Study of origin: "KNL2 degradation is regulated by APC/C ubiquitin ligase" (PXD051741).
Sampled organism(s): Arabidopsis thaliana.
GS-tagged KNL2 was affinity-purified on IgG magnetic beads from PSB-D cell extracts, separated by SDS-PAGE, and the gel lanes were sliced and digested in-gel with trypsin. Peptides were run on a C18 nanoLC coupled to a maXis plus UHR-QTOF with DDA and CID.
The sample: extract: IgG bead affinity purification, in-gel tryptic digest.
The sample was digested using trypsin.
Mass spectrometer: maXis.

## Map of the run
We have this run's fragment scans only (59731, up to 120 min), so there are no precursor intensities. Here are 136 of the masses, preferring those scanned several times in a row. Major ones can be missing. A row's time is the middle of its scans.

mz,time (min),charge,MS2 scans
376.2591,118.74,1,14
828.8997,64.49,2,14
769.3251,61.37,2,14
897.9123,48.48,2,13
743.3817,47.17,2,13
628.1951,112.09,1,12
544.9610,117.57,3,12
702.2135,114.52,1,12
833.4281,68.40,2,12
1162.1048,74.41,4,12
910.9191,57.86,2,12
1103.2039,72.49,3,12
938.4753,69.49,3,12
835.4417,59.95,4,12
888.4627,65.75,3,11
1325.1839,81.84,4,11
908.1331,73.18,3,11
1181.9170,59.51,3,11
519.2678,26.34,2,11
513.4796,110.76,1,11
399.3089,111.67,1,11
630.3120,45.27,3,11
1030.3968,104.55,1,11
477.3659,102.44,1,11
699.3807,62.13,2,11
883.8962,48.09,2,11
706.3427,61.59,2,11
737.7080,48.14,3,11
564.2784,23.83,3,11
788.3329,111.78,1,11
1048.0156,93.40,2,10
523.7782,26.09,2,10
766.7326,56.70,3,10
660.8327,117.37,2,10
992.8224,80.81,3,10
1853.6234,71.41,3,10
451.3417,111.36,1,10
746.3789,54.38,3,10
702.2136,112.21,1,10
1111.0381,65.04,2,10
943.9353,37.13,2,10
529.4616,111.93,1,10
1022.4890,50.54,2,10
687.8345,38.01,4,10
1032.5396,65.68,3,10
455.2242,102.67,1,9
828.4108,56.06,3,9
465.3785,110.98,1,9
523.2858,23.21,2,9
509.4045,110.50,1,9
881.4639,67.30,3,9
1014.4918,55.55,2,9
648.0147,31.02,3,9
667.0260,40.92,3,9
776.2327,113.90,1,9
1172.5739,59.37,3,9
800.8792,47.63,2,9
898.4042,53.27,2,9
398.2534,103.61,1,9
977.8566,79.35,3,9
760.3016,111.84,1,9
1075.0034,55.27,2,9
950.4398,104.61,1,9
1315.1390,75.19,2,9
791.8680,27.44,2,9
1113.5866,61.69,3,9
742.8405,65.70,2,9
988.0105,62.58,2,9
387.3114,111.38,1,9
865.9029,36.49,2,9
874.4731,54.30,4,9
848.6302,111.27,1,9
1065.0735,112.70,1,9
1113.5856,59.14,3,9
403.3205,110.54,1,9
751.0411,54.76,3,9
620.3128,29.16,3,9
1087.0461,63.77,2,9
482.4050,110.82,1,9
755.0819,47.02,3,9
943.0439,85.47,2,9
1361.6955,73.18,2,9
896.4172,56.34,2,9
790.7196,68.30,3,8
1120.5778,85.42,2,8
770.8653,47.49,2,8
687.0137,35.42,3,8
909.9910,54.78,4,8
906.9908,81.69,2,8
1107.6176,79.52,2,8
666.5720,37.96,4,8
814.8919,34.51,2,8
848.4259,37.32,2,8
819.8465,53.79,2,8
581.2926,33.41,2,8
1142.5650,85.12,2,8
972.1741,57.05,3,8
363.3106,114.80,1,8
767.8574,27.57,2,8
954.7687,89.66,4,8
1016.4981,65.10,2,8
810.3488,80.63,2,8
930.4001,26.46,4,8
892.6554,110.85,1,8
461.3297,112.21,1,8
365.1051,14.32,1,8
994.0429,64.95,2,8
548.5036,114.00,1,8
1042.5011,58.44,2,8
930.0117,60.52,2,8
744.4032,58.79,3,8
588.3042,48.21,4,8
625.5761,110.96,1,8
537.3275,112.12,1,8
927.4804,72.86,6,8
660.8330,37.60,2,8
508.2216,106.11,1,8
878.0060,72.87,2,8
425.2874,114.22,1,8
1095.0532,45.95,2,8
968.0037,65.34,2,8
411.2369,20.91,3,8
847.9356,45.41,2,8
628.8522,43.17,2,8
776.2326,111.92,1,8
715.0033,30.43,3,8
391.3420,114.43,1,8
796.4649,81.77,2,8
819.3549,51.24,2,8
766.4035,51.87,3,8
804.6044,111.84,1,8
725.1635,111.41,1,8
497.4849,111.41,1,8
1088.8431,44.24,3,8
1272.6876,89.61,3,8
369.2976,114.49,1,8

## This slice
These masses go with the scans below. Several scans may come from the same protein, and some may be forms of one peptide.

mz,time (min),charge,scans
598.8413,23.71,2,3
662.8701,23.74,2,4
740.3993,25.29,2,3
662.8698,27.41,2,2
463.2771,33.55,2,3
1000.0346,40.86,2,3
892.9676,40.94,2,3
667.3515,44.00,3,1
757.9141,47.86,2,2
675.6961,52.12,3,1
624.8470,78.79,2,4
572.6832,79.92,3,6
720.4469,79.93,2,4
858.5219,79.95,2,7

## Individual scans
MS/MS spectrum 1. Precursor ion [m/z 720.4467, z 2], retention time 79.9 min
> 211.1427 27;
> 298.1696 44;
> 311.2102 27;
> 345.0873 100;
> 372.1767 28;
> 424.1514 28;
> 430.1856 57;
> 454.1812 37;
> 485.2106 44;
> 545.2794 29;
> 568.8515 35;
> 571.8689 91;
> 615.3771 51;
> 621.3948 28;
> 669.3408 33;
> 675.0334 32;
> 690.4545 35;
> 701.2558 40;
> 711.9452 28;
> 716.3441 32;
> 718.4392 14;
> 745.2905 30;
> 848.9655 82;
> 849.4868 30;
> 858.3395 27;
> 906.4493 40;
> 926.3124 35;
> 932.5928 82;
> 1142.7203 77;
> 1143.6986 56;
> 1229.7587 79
Fragment assignments: 690.45 (y6) | 932.59 (y8) | 1142.72 (y10) | 571.87 (y10 2+) | 1229.76 (y11) | 615.38 (y11 2+) | 211.14 (b2) | 621.39 (b6) | 711.95 (prec-NH3 2+)
What it could be:
- PLSPILEGFIILK (90%)
Source protein: 26S proteasome non-ATPase regulatory subunit 2 homolog A (RPN1A, Q9SIV2)

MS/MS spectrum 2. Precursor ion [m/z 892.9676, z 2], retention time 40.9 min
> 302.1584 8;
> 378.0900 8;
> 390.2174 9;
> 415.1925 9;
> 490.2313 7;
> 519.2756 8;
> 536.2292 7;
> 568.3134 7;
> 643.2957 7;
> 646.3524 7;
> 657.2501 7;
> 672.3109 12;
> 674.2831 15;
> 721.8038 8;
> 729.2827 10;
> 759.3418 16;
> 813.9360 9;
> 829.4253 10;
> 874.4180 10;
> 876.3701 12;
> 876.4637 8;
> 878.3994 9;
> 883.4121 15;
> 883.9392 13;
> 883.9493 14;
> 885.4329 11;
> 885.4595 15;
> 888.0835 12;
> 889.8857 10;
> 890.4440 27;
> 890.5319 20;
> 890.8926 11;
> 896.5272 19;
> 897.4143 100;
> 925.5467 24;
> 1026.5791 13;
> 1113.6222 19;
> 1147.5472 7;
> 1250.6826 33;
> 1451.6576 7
Fragment assignments: 925.55 (y9) | 1113.62 (y11) | 1250.68 (y12) | 813.94 (y15 2+) | 672.31 (b6) | 759.34 (b7) | 415.19 (y4-NH3)
What it could be:
- TGFQTHSTPVLLAAGER (90%)
Source protein: 26S proteasome non-ATPase regulatory subunit 2 homolog A (RPN1A, Q9SIV2) (or a close relative)

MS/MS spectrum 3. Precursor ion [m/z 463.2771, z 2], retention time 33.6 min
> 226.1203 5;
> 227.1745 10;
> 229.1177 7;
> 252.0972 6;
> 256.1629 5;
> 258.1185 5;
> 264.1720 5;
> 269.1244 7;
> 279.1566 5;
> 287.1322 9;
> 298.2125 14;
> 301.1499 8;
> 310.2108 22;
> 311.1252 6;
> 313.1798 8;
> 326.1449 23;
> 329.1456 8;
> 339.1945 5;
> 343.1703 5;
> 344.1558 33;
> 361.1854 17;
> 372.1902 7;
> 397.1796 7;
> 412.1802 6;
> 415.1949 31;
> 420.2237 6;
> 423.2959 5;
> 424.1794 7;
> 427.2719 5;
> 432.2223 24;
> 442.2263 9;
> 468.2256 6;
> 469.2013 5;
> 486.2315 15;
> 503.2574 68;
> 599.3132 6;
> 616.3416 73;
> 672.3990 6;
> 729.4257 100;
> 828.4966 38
Fragment assignments: 361.19 (y3) | 432.22 (y4) | 503.26 (y5) | 616.34 (y6) | 729.43 (y7) | 828.50 (y8) | 310.21 (b3) | 423.30 (b4) | 287.13 (y2-NH3) | 343.17 (y3-H2O) | 344.16 (y3-NH3) | 415.19 (y4-NH3) | 486.23 (y5-NH3) | 599.31 (y6-NH3) | 227.17 (int(LL)) | 298.21 (int(LLA)) | 329.15 (int(AAGE))
What it could be:
- PVLLAAGER (99%)
Source protein: 26S proteasome non-ATPase regulatory subunit 2 homolog A (RPN1A, Q9SIV2) (or a close relative)

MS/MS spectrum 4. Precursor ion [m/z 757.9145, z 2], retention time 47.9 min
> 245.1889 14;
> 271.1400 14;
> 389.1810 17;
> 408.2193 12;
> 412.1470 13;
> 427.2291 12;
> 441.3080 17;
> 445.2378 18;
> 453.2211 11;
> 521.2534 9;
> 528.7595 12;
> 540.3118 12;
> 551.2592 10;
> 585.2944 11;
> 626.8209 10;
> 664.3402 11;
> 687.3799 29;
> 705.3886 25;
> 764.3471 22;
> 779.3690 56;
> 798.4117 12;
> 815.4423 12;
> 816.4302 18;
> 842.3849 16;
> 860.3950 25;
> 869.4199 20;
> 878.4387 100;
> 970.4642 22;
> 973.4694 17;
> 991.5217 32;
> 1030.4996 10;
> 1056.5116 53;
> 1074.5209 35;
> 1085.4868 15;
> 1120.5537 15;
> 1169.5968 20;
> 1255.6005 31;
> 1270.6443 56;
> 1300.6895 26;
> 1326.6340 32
Fragment assignments: 245.19 (y2) | 441.31 (y4) | 1300.69 (y12) | 973.47 (b9) | 1074.52 (b10) | 1270.64 (b12) | 869.42 (b8-NH3) | 1056.51 (b10-H2O) | 528.76 (b10-H2O 2+) | 626.82 (b12-H2O 2+)
What it could be:
- TITGFQTHSTPVLL (75%)
- something else (25%)
Source protein: 26S proteasome non-ATPase regulatory subunit 2 homolog A (RPN1A, Q9SIV2) (or a close relative), if the peptide is right

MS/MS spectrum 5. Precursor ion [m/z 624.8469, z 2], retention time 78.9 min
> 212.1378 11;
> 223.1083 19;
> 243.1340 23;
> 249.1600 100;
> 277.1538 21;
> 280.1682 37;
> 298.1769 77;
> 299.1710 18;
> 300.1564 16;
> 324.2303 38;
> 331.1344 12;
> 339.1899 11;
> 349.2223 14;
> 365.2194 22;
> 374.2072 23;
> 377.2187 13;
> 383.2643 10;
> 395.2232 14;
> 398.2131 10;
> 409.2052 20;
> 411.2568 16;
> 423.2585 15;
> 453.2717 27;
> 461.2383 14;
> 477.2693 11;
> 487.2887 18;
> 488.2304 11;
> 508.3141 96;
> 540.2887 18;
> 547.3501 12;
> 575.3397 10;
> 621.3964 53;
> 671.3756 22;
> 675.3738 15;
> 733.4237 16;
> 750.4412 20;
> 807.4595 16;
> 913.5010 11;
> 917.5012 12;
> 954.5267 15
Fragment assignments: 223.11 (y2) | 675.37 (y6) | 277.15 (b2) | 374.21 (b3) | 487.29 (b4) | 671.38 (b6) | 954.53 (y9-H2O) | 249.16 (a2) | 298.18 (int(PLS)) | 300.16 (int(LEG)) | 324.23 (int(IPL)) | 411.26 (int(IPLS)) | 453.27 (int(PILE)) | 508.31 (int(PLSPI)) | 621.40 (int(PLSPIL))
What it could be:
- YIPLSPILEGF (98%)
Source protein: 26S proteasome non-ATPase regulatory subunit 2 homolog A (RPN1A, Q9SIV2) (or a close relative)

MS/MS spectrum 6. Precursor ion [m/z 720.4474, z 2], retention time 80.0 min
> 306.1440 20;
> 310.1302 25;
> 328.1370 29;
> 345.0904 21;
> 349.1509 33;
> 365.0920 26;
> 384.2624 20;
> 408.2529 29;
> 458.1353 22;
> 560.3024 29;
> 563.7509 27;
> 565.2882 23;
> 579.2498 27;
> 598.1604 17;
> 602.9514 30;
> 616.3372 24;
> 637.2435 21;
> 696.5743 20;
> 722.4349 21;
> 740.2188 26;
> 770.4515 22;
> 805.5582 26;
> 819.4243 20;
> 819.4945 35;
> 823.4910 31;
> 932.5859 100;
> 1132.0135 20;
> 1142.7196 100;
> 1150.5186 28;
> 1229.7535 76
Same precursor as scan 1 and at about the same time. Shared peaks include that scan's y8, y10 and y11.
Fragment assignments: 819.49 (y7) | 932.59 (y8) | 1142.72 (y10) | 1229.75 (y11)
What it could be:
- PLSPILEGFIILK (90%)
Source protein: 26S proteasome non-ATPase regulatory subunit 2 homolog A (RPN1A, Q9SIV2)

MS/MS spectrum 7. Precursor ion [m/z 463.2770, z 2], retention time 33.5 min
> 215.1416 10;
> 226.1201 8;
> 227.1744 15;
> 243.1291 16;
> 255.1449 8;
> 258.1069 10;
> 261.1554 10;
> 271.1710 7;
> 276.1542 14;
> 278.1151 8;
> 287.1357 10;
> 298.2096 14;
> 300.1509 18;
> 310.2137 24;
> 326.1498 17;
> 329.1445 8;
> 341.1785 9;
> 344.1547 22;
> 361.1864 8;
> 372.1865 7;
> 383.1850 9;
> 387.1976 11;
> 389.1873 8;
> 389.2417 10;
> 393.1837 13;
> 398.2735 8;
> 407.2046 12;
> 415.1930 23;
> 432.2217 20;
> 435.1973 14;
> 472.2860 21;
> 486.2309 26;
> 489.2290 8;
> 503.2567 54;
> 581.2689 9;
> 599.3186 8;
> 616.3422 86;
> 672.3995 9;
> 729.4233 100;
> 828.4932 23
Same precursor as scan 3 and at about the same time. The peaks in common include scan 3's b3, y3, y4, y5, y6, y7 and y8.
Fragment assignments: 361.19 (y3) | 432.22 (y4) | 503.26 (y5) | 616.34 (y6) | 729.42 (y7) | 828.49 (y8) | 310.21 (b3) | 287.14 (y2-NH3) | 344.15 (y3-NH3) | 415.19 (y4-NH3) | 486.23 (y5-NH3) | 243.13 (y5-H2O 2+) | 599.32 (y6-NH3) | 227.17 (int(LL)) | 258.11 (int(AGE)) | 329.14 (int(AAGE))
What it could be:
- PVLLAAGER (99%)
Source protein: 26S proteasome non-ATPase regulatory subunit 2 homolog A (RPN1A, Q9SIV2) (or a close relative)

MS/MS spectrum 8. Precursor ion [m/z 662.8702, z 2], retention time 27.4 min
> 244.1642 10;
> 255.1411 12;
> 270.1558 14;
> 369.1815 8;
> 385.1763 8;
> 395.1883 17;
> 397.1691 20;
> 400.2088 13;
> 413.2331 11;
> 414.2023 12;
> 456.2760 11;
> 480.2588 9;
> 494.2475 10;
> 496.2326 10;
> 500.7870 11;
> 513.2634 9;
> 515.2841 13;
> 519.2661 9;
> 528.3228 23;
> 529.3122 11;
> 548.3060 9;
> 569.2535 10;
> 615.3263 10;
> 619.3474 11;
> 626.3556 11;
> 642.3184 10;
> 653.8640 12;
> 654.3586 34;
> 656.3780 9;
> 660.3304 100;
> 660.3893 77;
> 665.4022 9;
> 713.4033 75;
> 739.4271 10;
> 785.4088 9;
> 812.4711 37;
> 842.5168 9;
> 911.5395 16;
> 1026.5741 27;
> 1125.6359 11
Fragment assignments: 244.16 (y2) | 528.32 (y5) | 656.38 (y6) | 713.40 (y7) | 812.47 (y8) | 911.54 (y9) | 456.28 (y9 2+) | 1026.57 (y10) | 1125.64 (y11) | 414.20 (b4) | 513.26 (b5) | 397.17 (b4-NH3) | 496.23 (b5-NH3) | 653.86 (prec-H2O 2+) | 654.36 (prec-NH3 2+)
What it could be:
- QAVDVVGQAGRPK (99%)
Source protein: 26S proteasome non-ATPase regulatory subunit 2 homolog A (RPN1A, Q9SIV2) (or a close relative)

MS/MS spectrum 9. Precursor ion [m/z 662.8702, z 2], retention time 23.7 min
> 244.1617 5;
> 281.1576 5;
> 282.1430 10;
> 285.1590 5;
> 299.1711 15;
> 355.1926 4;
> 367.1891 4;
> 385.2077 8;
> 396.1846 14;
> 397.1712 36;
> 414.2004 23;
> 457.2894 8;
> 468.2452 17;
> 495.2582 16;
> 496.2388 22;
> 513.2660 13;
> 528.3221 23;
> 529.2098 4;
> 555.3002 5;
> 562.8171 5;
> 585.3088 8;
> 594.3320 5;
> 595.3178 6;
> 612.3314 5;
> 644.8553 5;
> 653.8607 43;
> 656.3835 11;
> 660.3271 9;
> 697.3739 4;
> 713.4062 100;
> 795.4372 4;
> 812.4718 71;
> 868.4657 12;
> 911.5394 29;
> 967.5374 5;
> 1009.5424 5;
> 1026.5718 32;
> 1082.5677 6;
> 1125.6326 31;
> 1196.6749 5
The same precursor as scan 8, but 4 min earlier. Shared peaks include scan 8's y2, y5, y6, y7, y8, y9, y10 and y11.
Fragment assignments: 244.16 (y2) | 457.29 (y4) | 528.32 (y5) | 656.38 (y6) | 713.41 (y7) | 812.47 (y8) | 911.54 (y9) | 1026.57 (y10) | 1125.63 (y11) | 1196.67 (y12) | 299.17 (b3) | 414.20 (b4) | 513.27 (b5) | 612.33 (b6) | 868.47 (b9) | 795.44 (y8-NH3) | 1009.54 (y10-NH3) | 281.16 (b3-H2O) | 282.14 (b3-NH3) | 396.18 (b4-H2O) | 397.17 (b4-NH3) | 495.26 (b5-H2O) | 496.24 (b5-NH3) | 594.33 (b6-H2O) | 595.32 (b6-NH3) | 653.86 (prec-H2O 2+) | 385.21 (int(AVDV))
What it could be:
- QAVDVVGQAGRPK (99%)
Source protein: 26S proteasome non-ATPase regulatory subunit 2 homolog A (RPN1A, Q9SIV2) (or a close relative)

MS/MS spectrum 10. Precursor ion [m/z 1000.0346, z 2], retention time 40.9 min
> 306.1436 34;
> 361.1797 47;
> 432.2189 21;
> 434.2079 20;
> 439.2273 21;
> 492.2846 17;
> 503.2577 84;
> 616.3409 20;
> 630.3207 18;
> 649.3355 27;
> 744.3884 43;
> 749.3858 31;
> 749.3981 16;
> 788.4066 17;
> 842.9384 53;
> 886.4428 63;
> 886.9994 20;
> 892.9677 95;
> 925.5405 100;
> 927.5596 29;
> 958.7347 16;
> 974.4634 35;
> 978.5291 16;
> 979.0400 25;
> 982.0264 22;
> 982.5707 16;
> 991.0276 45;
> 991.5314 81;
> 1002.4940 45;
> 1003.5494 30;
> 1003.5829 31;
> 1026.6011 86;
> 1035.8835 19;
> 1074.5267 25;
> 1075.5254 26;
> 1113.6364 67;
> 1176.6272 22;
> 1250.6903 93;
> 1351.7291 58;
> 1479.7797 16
Against scan 2, the neutral mass is about 214.13 Da heavier. Recurring here: that scan's y9, y11 and y12. Shifted by that mass: that scan's b6 to 886.44 (b8 here).
Fragment assignments: 361.18 (y3) | 432.22 (y4) | 503.26 (y5) | 616.34 (y6) | 925.54 (y9) | 1026.60 (y10) | 1113.64 (y11) | 1250.69 (y12) | 1351.73 (y13) | 1479.78 (y14) | 892.97 (y17 2+) | 749.39 (b7) | 886.44 (b8) | 1074.53 (b10) | 630.32 (b6-H2O) | 991.03 (prec-H2O 2+) | 991.53 (prec-NH3 2+) | 306.14 (int(TGF)) | 1075.53 (b10 isotope)
What it could be:
- TITGFQTHSTPVLLAAGER (99%)
Source protein: 26S proteasome non-ATPase regulatory subunit 2 homolog A (RPN1A, Q9SIV2) (or a close relative)

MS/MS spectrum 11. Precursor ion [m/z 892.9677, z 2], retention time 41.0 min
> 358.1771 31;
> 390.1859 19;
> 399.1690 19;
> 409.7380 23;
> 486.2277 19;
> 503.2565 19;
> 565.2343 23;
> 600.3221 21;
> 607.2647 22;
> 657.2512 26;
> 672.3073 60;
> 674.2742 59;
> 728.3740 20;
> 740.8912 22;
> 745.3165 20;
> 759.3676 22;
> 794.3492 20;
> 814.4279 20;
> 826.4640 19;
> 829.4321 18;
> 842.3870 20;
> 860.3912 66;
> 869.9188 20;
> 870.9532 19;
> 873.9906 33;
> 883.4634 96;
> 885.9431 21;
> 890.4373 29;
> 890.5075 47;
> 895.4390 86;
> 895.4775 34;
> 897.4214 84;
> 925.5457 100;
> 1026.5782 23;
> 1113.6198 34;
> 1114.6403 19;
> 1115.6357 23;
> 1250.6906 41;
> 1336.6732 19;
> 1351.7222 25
The same precursor as scan 2 and at about the same time. Recurring here: scan 2's b6, y9, y11 and y12.
Fragment assignments: 503.26 (y5) | 925.55 (y9) | 1026.58 (y10) | 1113.62 (y11) | 1250.69 (y12) | 1351.72 (y13) | 672.31 (b6) | 860.39 (b8) | 486.23 (y5-NH3) | 842.39 (b8-H2O) | 1336.67 (b13-NH3)
What it could be:
- TGFQTHSTPVLLAAGER (90%)
Source protein: 26S proteasome non-ATPase regulatory subunit 2 homolog A (RPN1A, Q9SIV2) (or a close relative)

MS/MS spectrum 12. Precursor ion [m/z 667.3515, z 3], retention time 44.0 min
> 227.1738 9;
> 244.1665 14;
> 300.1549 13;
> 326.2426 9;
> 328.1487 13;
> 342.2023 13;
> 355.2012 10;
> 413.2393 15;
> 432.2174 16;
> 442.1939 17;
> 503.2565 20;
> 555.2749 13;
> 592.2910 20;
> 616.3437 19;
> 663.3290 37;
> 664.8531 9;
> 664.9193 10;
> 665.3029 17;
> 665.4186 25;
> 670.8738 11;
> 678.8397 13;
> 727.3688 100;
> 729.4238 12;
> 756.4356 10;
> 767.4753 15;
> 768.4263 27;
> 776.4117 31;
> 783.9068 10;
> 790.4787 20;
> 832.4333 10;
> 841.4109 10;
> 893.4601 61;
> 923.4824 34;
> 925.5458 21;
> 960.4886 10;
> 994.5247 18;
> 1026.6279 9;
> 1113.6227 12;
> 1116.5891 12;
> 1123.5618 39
Relative to scan 10, this peptide measures about 0.98 Da heavier. The peaks in common include scan 10's y4, y5, y6, y9 and y11. Moved by the same mass, divided by the ion's charge: scan 10's y17 2+ to 893.46.
Fragment assignments: 432.22 (y4) | 503.26 (y5) | 616.34 (y6) | 729.42 (y7) | 925.55 (y9) | 1113.62 (y11) | 893.46 (y17 2+) | 355.20 (b4-H2O) | 776.41 (b15-NH3 2+) | 326.24 (int(VLL))
What it could be:
- TITGFQ(+0.98)THSTPVLLAAGER (85%)
- something else (15%)
Source protein: 26S proteasome non-ATPase regulatory subunit 2 homolog A (RPN1A, Q9SIV2) (or a close relative)

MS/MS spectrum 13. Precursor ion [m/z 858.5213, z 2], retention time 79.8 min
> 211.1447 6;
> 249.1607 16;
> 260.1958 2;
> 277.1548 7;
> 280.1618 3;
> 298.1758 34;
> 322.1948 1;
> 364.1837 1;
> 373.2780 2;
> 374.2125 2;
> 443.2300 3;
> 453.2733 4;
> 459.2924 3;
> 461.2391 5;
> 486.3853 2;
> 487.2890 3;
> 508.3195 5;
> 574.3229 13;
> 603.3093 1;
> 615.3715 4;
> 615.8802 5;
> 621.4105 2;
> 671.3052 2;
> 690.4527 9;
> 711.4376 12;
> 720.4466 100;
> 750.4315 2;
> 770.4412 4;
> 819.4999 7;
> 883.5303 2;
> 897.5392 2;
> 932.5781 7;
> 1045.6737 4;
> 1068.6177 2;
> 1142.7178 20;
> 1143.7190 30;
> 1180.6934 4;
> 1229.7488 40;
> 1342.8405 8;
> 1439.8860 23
Against scan 6, this peptide measures about 276.15 Da heavier. Recurring here: scan 6's y7, y8, y10 and y11.
Fragment assignments: 260.20 (y2) | 373.28 (y3) | 690.45 (y6) | 819.50 (y7) | 932.58 (y8) | 1045.67 (y9) | 1142.72 (y10) | 1229.75 (y11) | 615.37 (y11 2+) | 1342.84 (y12) | 1439.89 (y13) | 720.45 (y13 2+) | 277.15 (b2) | 374.21 (b3) | 487.29 (b4) | 574.32 (b5) | 897.54 (b8) | 711.44 (y13-H2O 2+) | 249.16 (a2) | 459.29 (a4) | 211.14 (int(IP)) | 298.18 (int(PLS)) | 453.27 (int(PILE))
What it could be:
- YIPLSPILEGFIILK (99%)
Source protein: 26S proteasome non-ATPase regulatory subunit 2 homolog A (RPN1A, Q9SIV2)

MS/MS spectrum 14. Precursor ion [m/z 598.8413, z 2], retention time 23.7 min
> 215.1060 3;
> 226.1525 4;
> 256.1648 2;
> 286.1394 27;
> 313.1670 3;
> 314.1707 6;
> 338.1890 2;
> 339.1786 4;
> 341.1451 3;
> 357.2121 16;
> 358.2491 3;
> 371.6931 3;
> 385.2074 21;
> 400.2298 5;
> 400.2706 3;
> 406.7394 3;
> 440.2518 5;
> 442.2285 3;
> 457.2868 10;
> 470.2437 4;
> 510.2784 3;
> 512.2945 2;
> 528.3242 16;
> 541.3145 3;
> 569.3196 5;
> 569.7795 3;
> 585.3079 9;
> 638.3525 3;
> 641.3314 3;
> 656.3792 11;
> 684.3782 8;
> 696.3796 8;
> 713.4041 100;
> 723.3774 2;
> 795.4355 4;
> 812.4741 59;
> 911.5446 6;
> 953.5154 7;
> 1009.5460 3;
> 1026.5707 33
Against scan 8, the neutral mass is about 128.06 Da lighter. The peaks in common include that scan's y5, y6, y7, y8, y9 and y10. Moved by the same mass: that scan's b4 to 286.14 (b3 here), b5 to 385.21 (b4 here).
Fragment assignments: 400.27 (y3) | 457.29 (y4) | 528.32 (y5) | 656.38 (y6) | 713.40 (y7) | 812.47 (y8) | 406.74 (y8 2+) | 911.54 (y9) | 1026.57 (y10) | 286.14 (b3) | 385.21 (b4) | 953.52 (b10) | 226.15 (y2-H2O) | 696.38 (y7-NH3) | 1009.55 (y10-NH3) | 357.21 (a4) | 256.16 (int(VVG)) | 314.17 (int(VDV))
What it could be:
- AVDVVGQAGRPK (99%)
Source protein: 26S proteasome non-ATPase regulatory subunit 2 homolog A (RPN1A, Q9SIV2) (or a close relative)

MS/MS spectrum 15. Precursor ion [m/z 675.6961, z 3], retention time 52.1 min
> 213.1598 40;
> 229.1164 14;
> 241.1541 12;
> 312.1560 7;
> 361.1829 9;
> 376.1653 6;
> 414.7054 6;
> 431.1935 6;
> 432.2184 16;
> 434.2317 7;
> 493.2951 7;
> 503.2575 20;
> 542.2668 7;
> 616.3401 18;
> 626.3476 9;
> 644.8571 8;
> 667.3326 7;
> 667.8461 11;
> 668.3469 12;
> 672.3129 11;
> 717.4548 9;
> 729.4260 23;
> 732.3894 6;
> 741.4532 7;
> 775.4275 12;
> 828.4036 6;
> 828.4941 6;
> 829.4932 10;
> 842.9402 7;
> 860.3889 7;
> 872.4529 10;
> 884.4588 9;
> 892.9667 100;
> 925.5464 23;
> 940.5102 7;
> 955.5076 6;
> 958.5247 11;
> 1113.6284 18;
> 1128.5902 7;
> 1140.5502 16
Against scan 10, the neutral mass is about 26.01 Da heavier. The peaks in common include scan 10's y3, y4, y5, y6, y9, y11 and y17 2+.
Fragment assignments: 361.18 (y3) | 432.22 (y4) | 503.26 (y5) | 616.34 (y6) | 729.43 (y7) | 828.49 (y8) | 925.55 (y9) | 1113.63 (y11) | 892.97 (y17 2+) | 241.15 (b2) | 884.46 (y17-NH3 2+) | 940.51 (y18-H2O 2+) | 213.16 (a2)
What it could be:
- (+26.02)-TITGFQTHSTPVLLAAGER (80%)
- something else (20%)
Source protein: 26S proteasome non-ATPase regulatory subunit 2 homolog A (RPN1A, Q9SIV2) (or a close relative), if the peptide is right

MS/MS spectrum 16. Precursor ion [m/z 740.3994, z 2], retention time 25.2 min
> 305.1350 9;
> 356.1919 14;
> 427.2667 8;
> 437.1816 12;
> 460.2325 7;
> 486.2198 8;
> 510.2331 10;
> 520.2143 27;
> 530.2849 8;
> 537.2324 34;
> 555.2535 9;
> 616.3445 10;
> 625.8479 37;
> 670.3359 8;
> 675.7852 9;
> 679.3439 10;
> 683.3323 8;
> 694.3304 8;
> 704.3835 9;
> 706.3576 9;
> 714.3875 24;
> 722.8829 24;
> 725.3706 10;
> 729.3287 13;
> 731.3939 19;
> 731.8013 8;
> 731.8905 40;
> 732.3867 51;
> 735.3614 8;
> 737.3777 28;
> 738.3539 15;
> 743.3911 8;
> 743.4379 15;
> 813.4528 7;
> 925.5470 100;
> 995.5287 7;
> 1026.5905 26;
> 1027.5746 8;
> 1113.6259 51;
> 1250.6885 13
Compared with scan 2, this peptide measures about 305.14 Da lighter. Recurring here: that scan's y9, y11 and y12.
Fragment assignments: 616.34 (y6) | 925.55 (y9) | 1026.59 (y10) | 1113.63 (y11) | 1250.69 (y12) | 625.85 (y12 2+) | 555.25 (b5) | 437.18 (b4-NH3) | 731.39 (prec-H2O 2+) | 731.89 (prec-NH3 2+) | 732.39 (prec-NH3 2+ isotope)
What it could be:
- QTHSTPVLLAAGER (90%)
Source protein: 26S proteasome non-ATPase regulatory subunit 2 homolog A (RPN1A, Q9SIV2) (or a close relative)

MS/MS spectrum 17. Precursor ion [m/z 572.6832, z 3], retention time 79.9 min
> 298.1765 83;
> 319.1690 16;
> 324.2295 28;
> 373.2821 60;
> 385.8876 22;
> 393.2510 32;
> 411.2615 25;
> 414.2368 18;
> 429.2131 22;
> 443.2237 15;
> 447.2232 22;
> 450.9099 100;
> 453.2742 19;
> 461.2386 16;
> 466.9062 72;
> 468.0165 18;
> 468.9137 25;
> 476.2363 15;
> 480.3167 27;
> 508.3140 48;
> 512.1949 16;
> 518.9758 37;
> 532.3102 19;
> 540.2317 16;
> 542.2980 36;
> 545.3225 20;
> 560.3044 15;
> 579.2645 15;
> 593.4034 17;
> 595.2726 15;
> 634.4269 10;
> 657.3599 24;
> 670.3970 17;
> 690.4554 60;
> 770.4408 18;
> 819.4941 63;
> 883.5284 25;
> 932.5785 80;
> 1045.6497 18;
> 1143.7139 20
Same neutral mass as scan 13, at another charge and at about the same time. Shared peaks include scan 13's y3, y6, y7 and y8.
Fragment assignments: 373.28 (y3) | 690.46 (y6) | 819.49 (y7) | 932.58 (y8) | 1045.65 (y9) | 298.18 (int(PLS)) | 324.23 (int(IPL)) | 411.26 (int(IPLS)) | 447.22 (int(LEGF)) | 508.31 (int(PLSPI)) | 657.36 (int(PILEGF))
What it could be:
- YIPLSPILEGFIILK (90%)
Source protein: 26S proteasome non-ATPase regulatory subunit 2 homolog A (RPN1A, Q9SIV2)

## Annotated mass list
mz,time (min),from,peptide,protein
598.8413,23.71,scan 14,AVDVVGQAGRPK,RPN1A (or a close relative)
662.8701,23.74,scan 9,QAVDVVGQAGRPK,RPN1A (or a close relative)
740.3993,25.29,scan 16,QTHSTPVLLAAGER,RPN1A (or a close relative)
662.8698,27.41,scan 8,QAVDVVGQAGRPK,RPN1A (or a close relative)
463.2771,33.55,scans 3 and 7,PVLLAAGER,RPN1A (or a close relative)
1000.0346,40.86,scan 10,TITGFQTHSTPVLLAAGER,RPN1A (or a close relative)
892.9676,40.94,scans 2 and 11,TGFQTHSTPVLLAAGER,RPN1A (or a close relative)
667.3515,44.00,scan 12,TITGFQ(+0.98)THSTPVLLAAGER,RPN1A (or a close relative)
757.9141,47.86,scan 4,TITGFQTHSTPVLL (uncertain),"RPN1A (or a close relative), if the peptide is right"
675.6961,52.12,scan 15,(+26.02)-TITGFQTHSTPVLLAAGER (uncertain),"RPN1A (or a close relative), if the peptide is right"
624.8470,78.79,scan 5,YIPLSPILEGF,RPN1A (or a close relative)
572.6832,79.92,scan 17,YIPLSPILEGFIILK,RPN1A
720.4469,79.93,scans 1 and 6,PLSPILEGFIILK,RPN1A
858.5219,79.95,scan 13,YIPLSPILEGFIILK,RPN1A

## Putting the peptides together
- Scans 1, 2, 3, 5, 6, 7, 8, 9, 10, 11, 12, 13, 14, 16 and 17: 9 peptides of 26S proteasome non-ATPase regulatory subunit 2 homolog A (RPN1A, Q9SIV2). These scans cover residues 830-861 and 869-883 of its 891 residues. 7 of the peptides could also come from a close relative. Scans 4 and 15 may belong here too.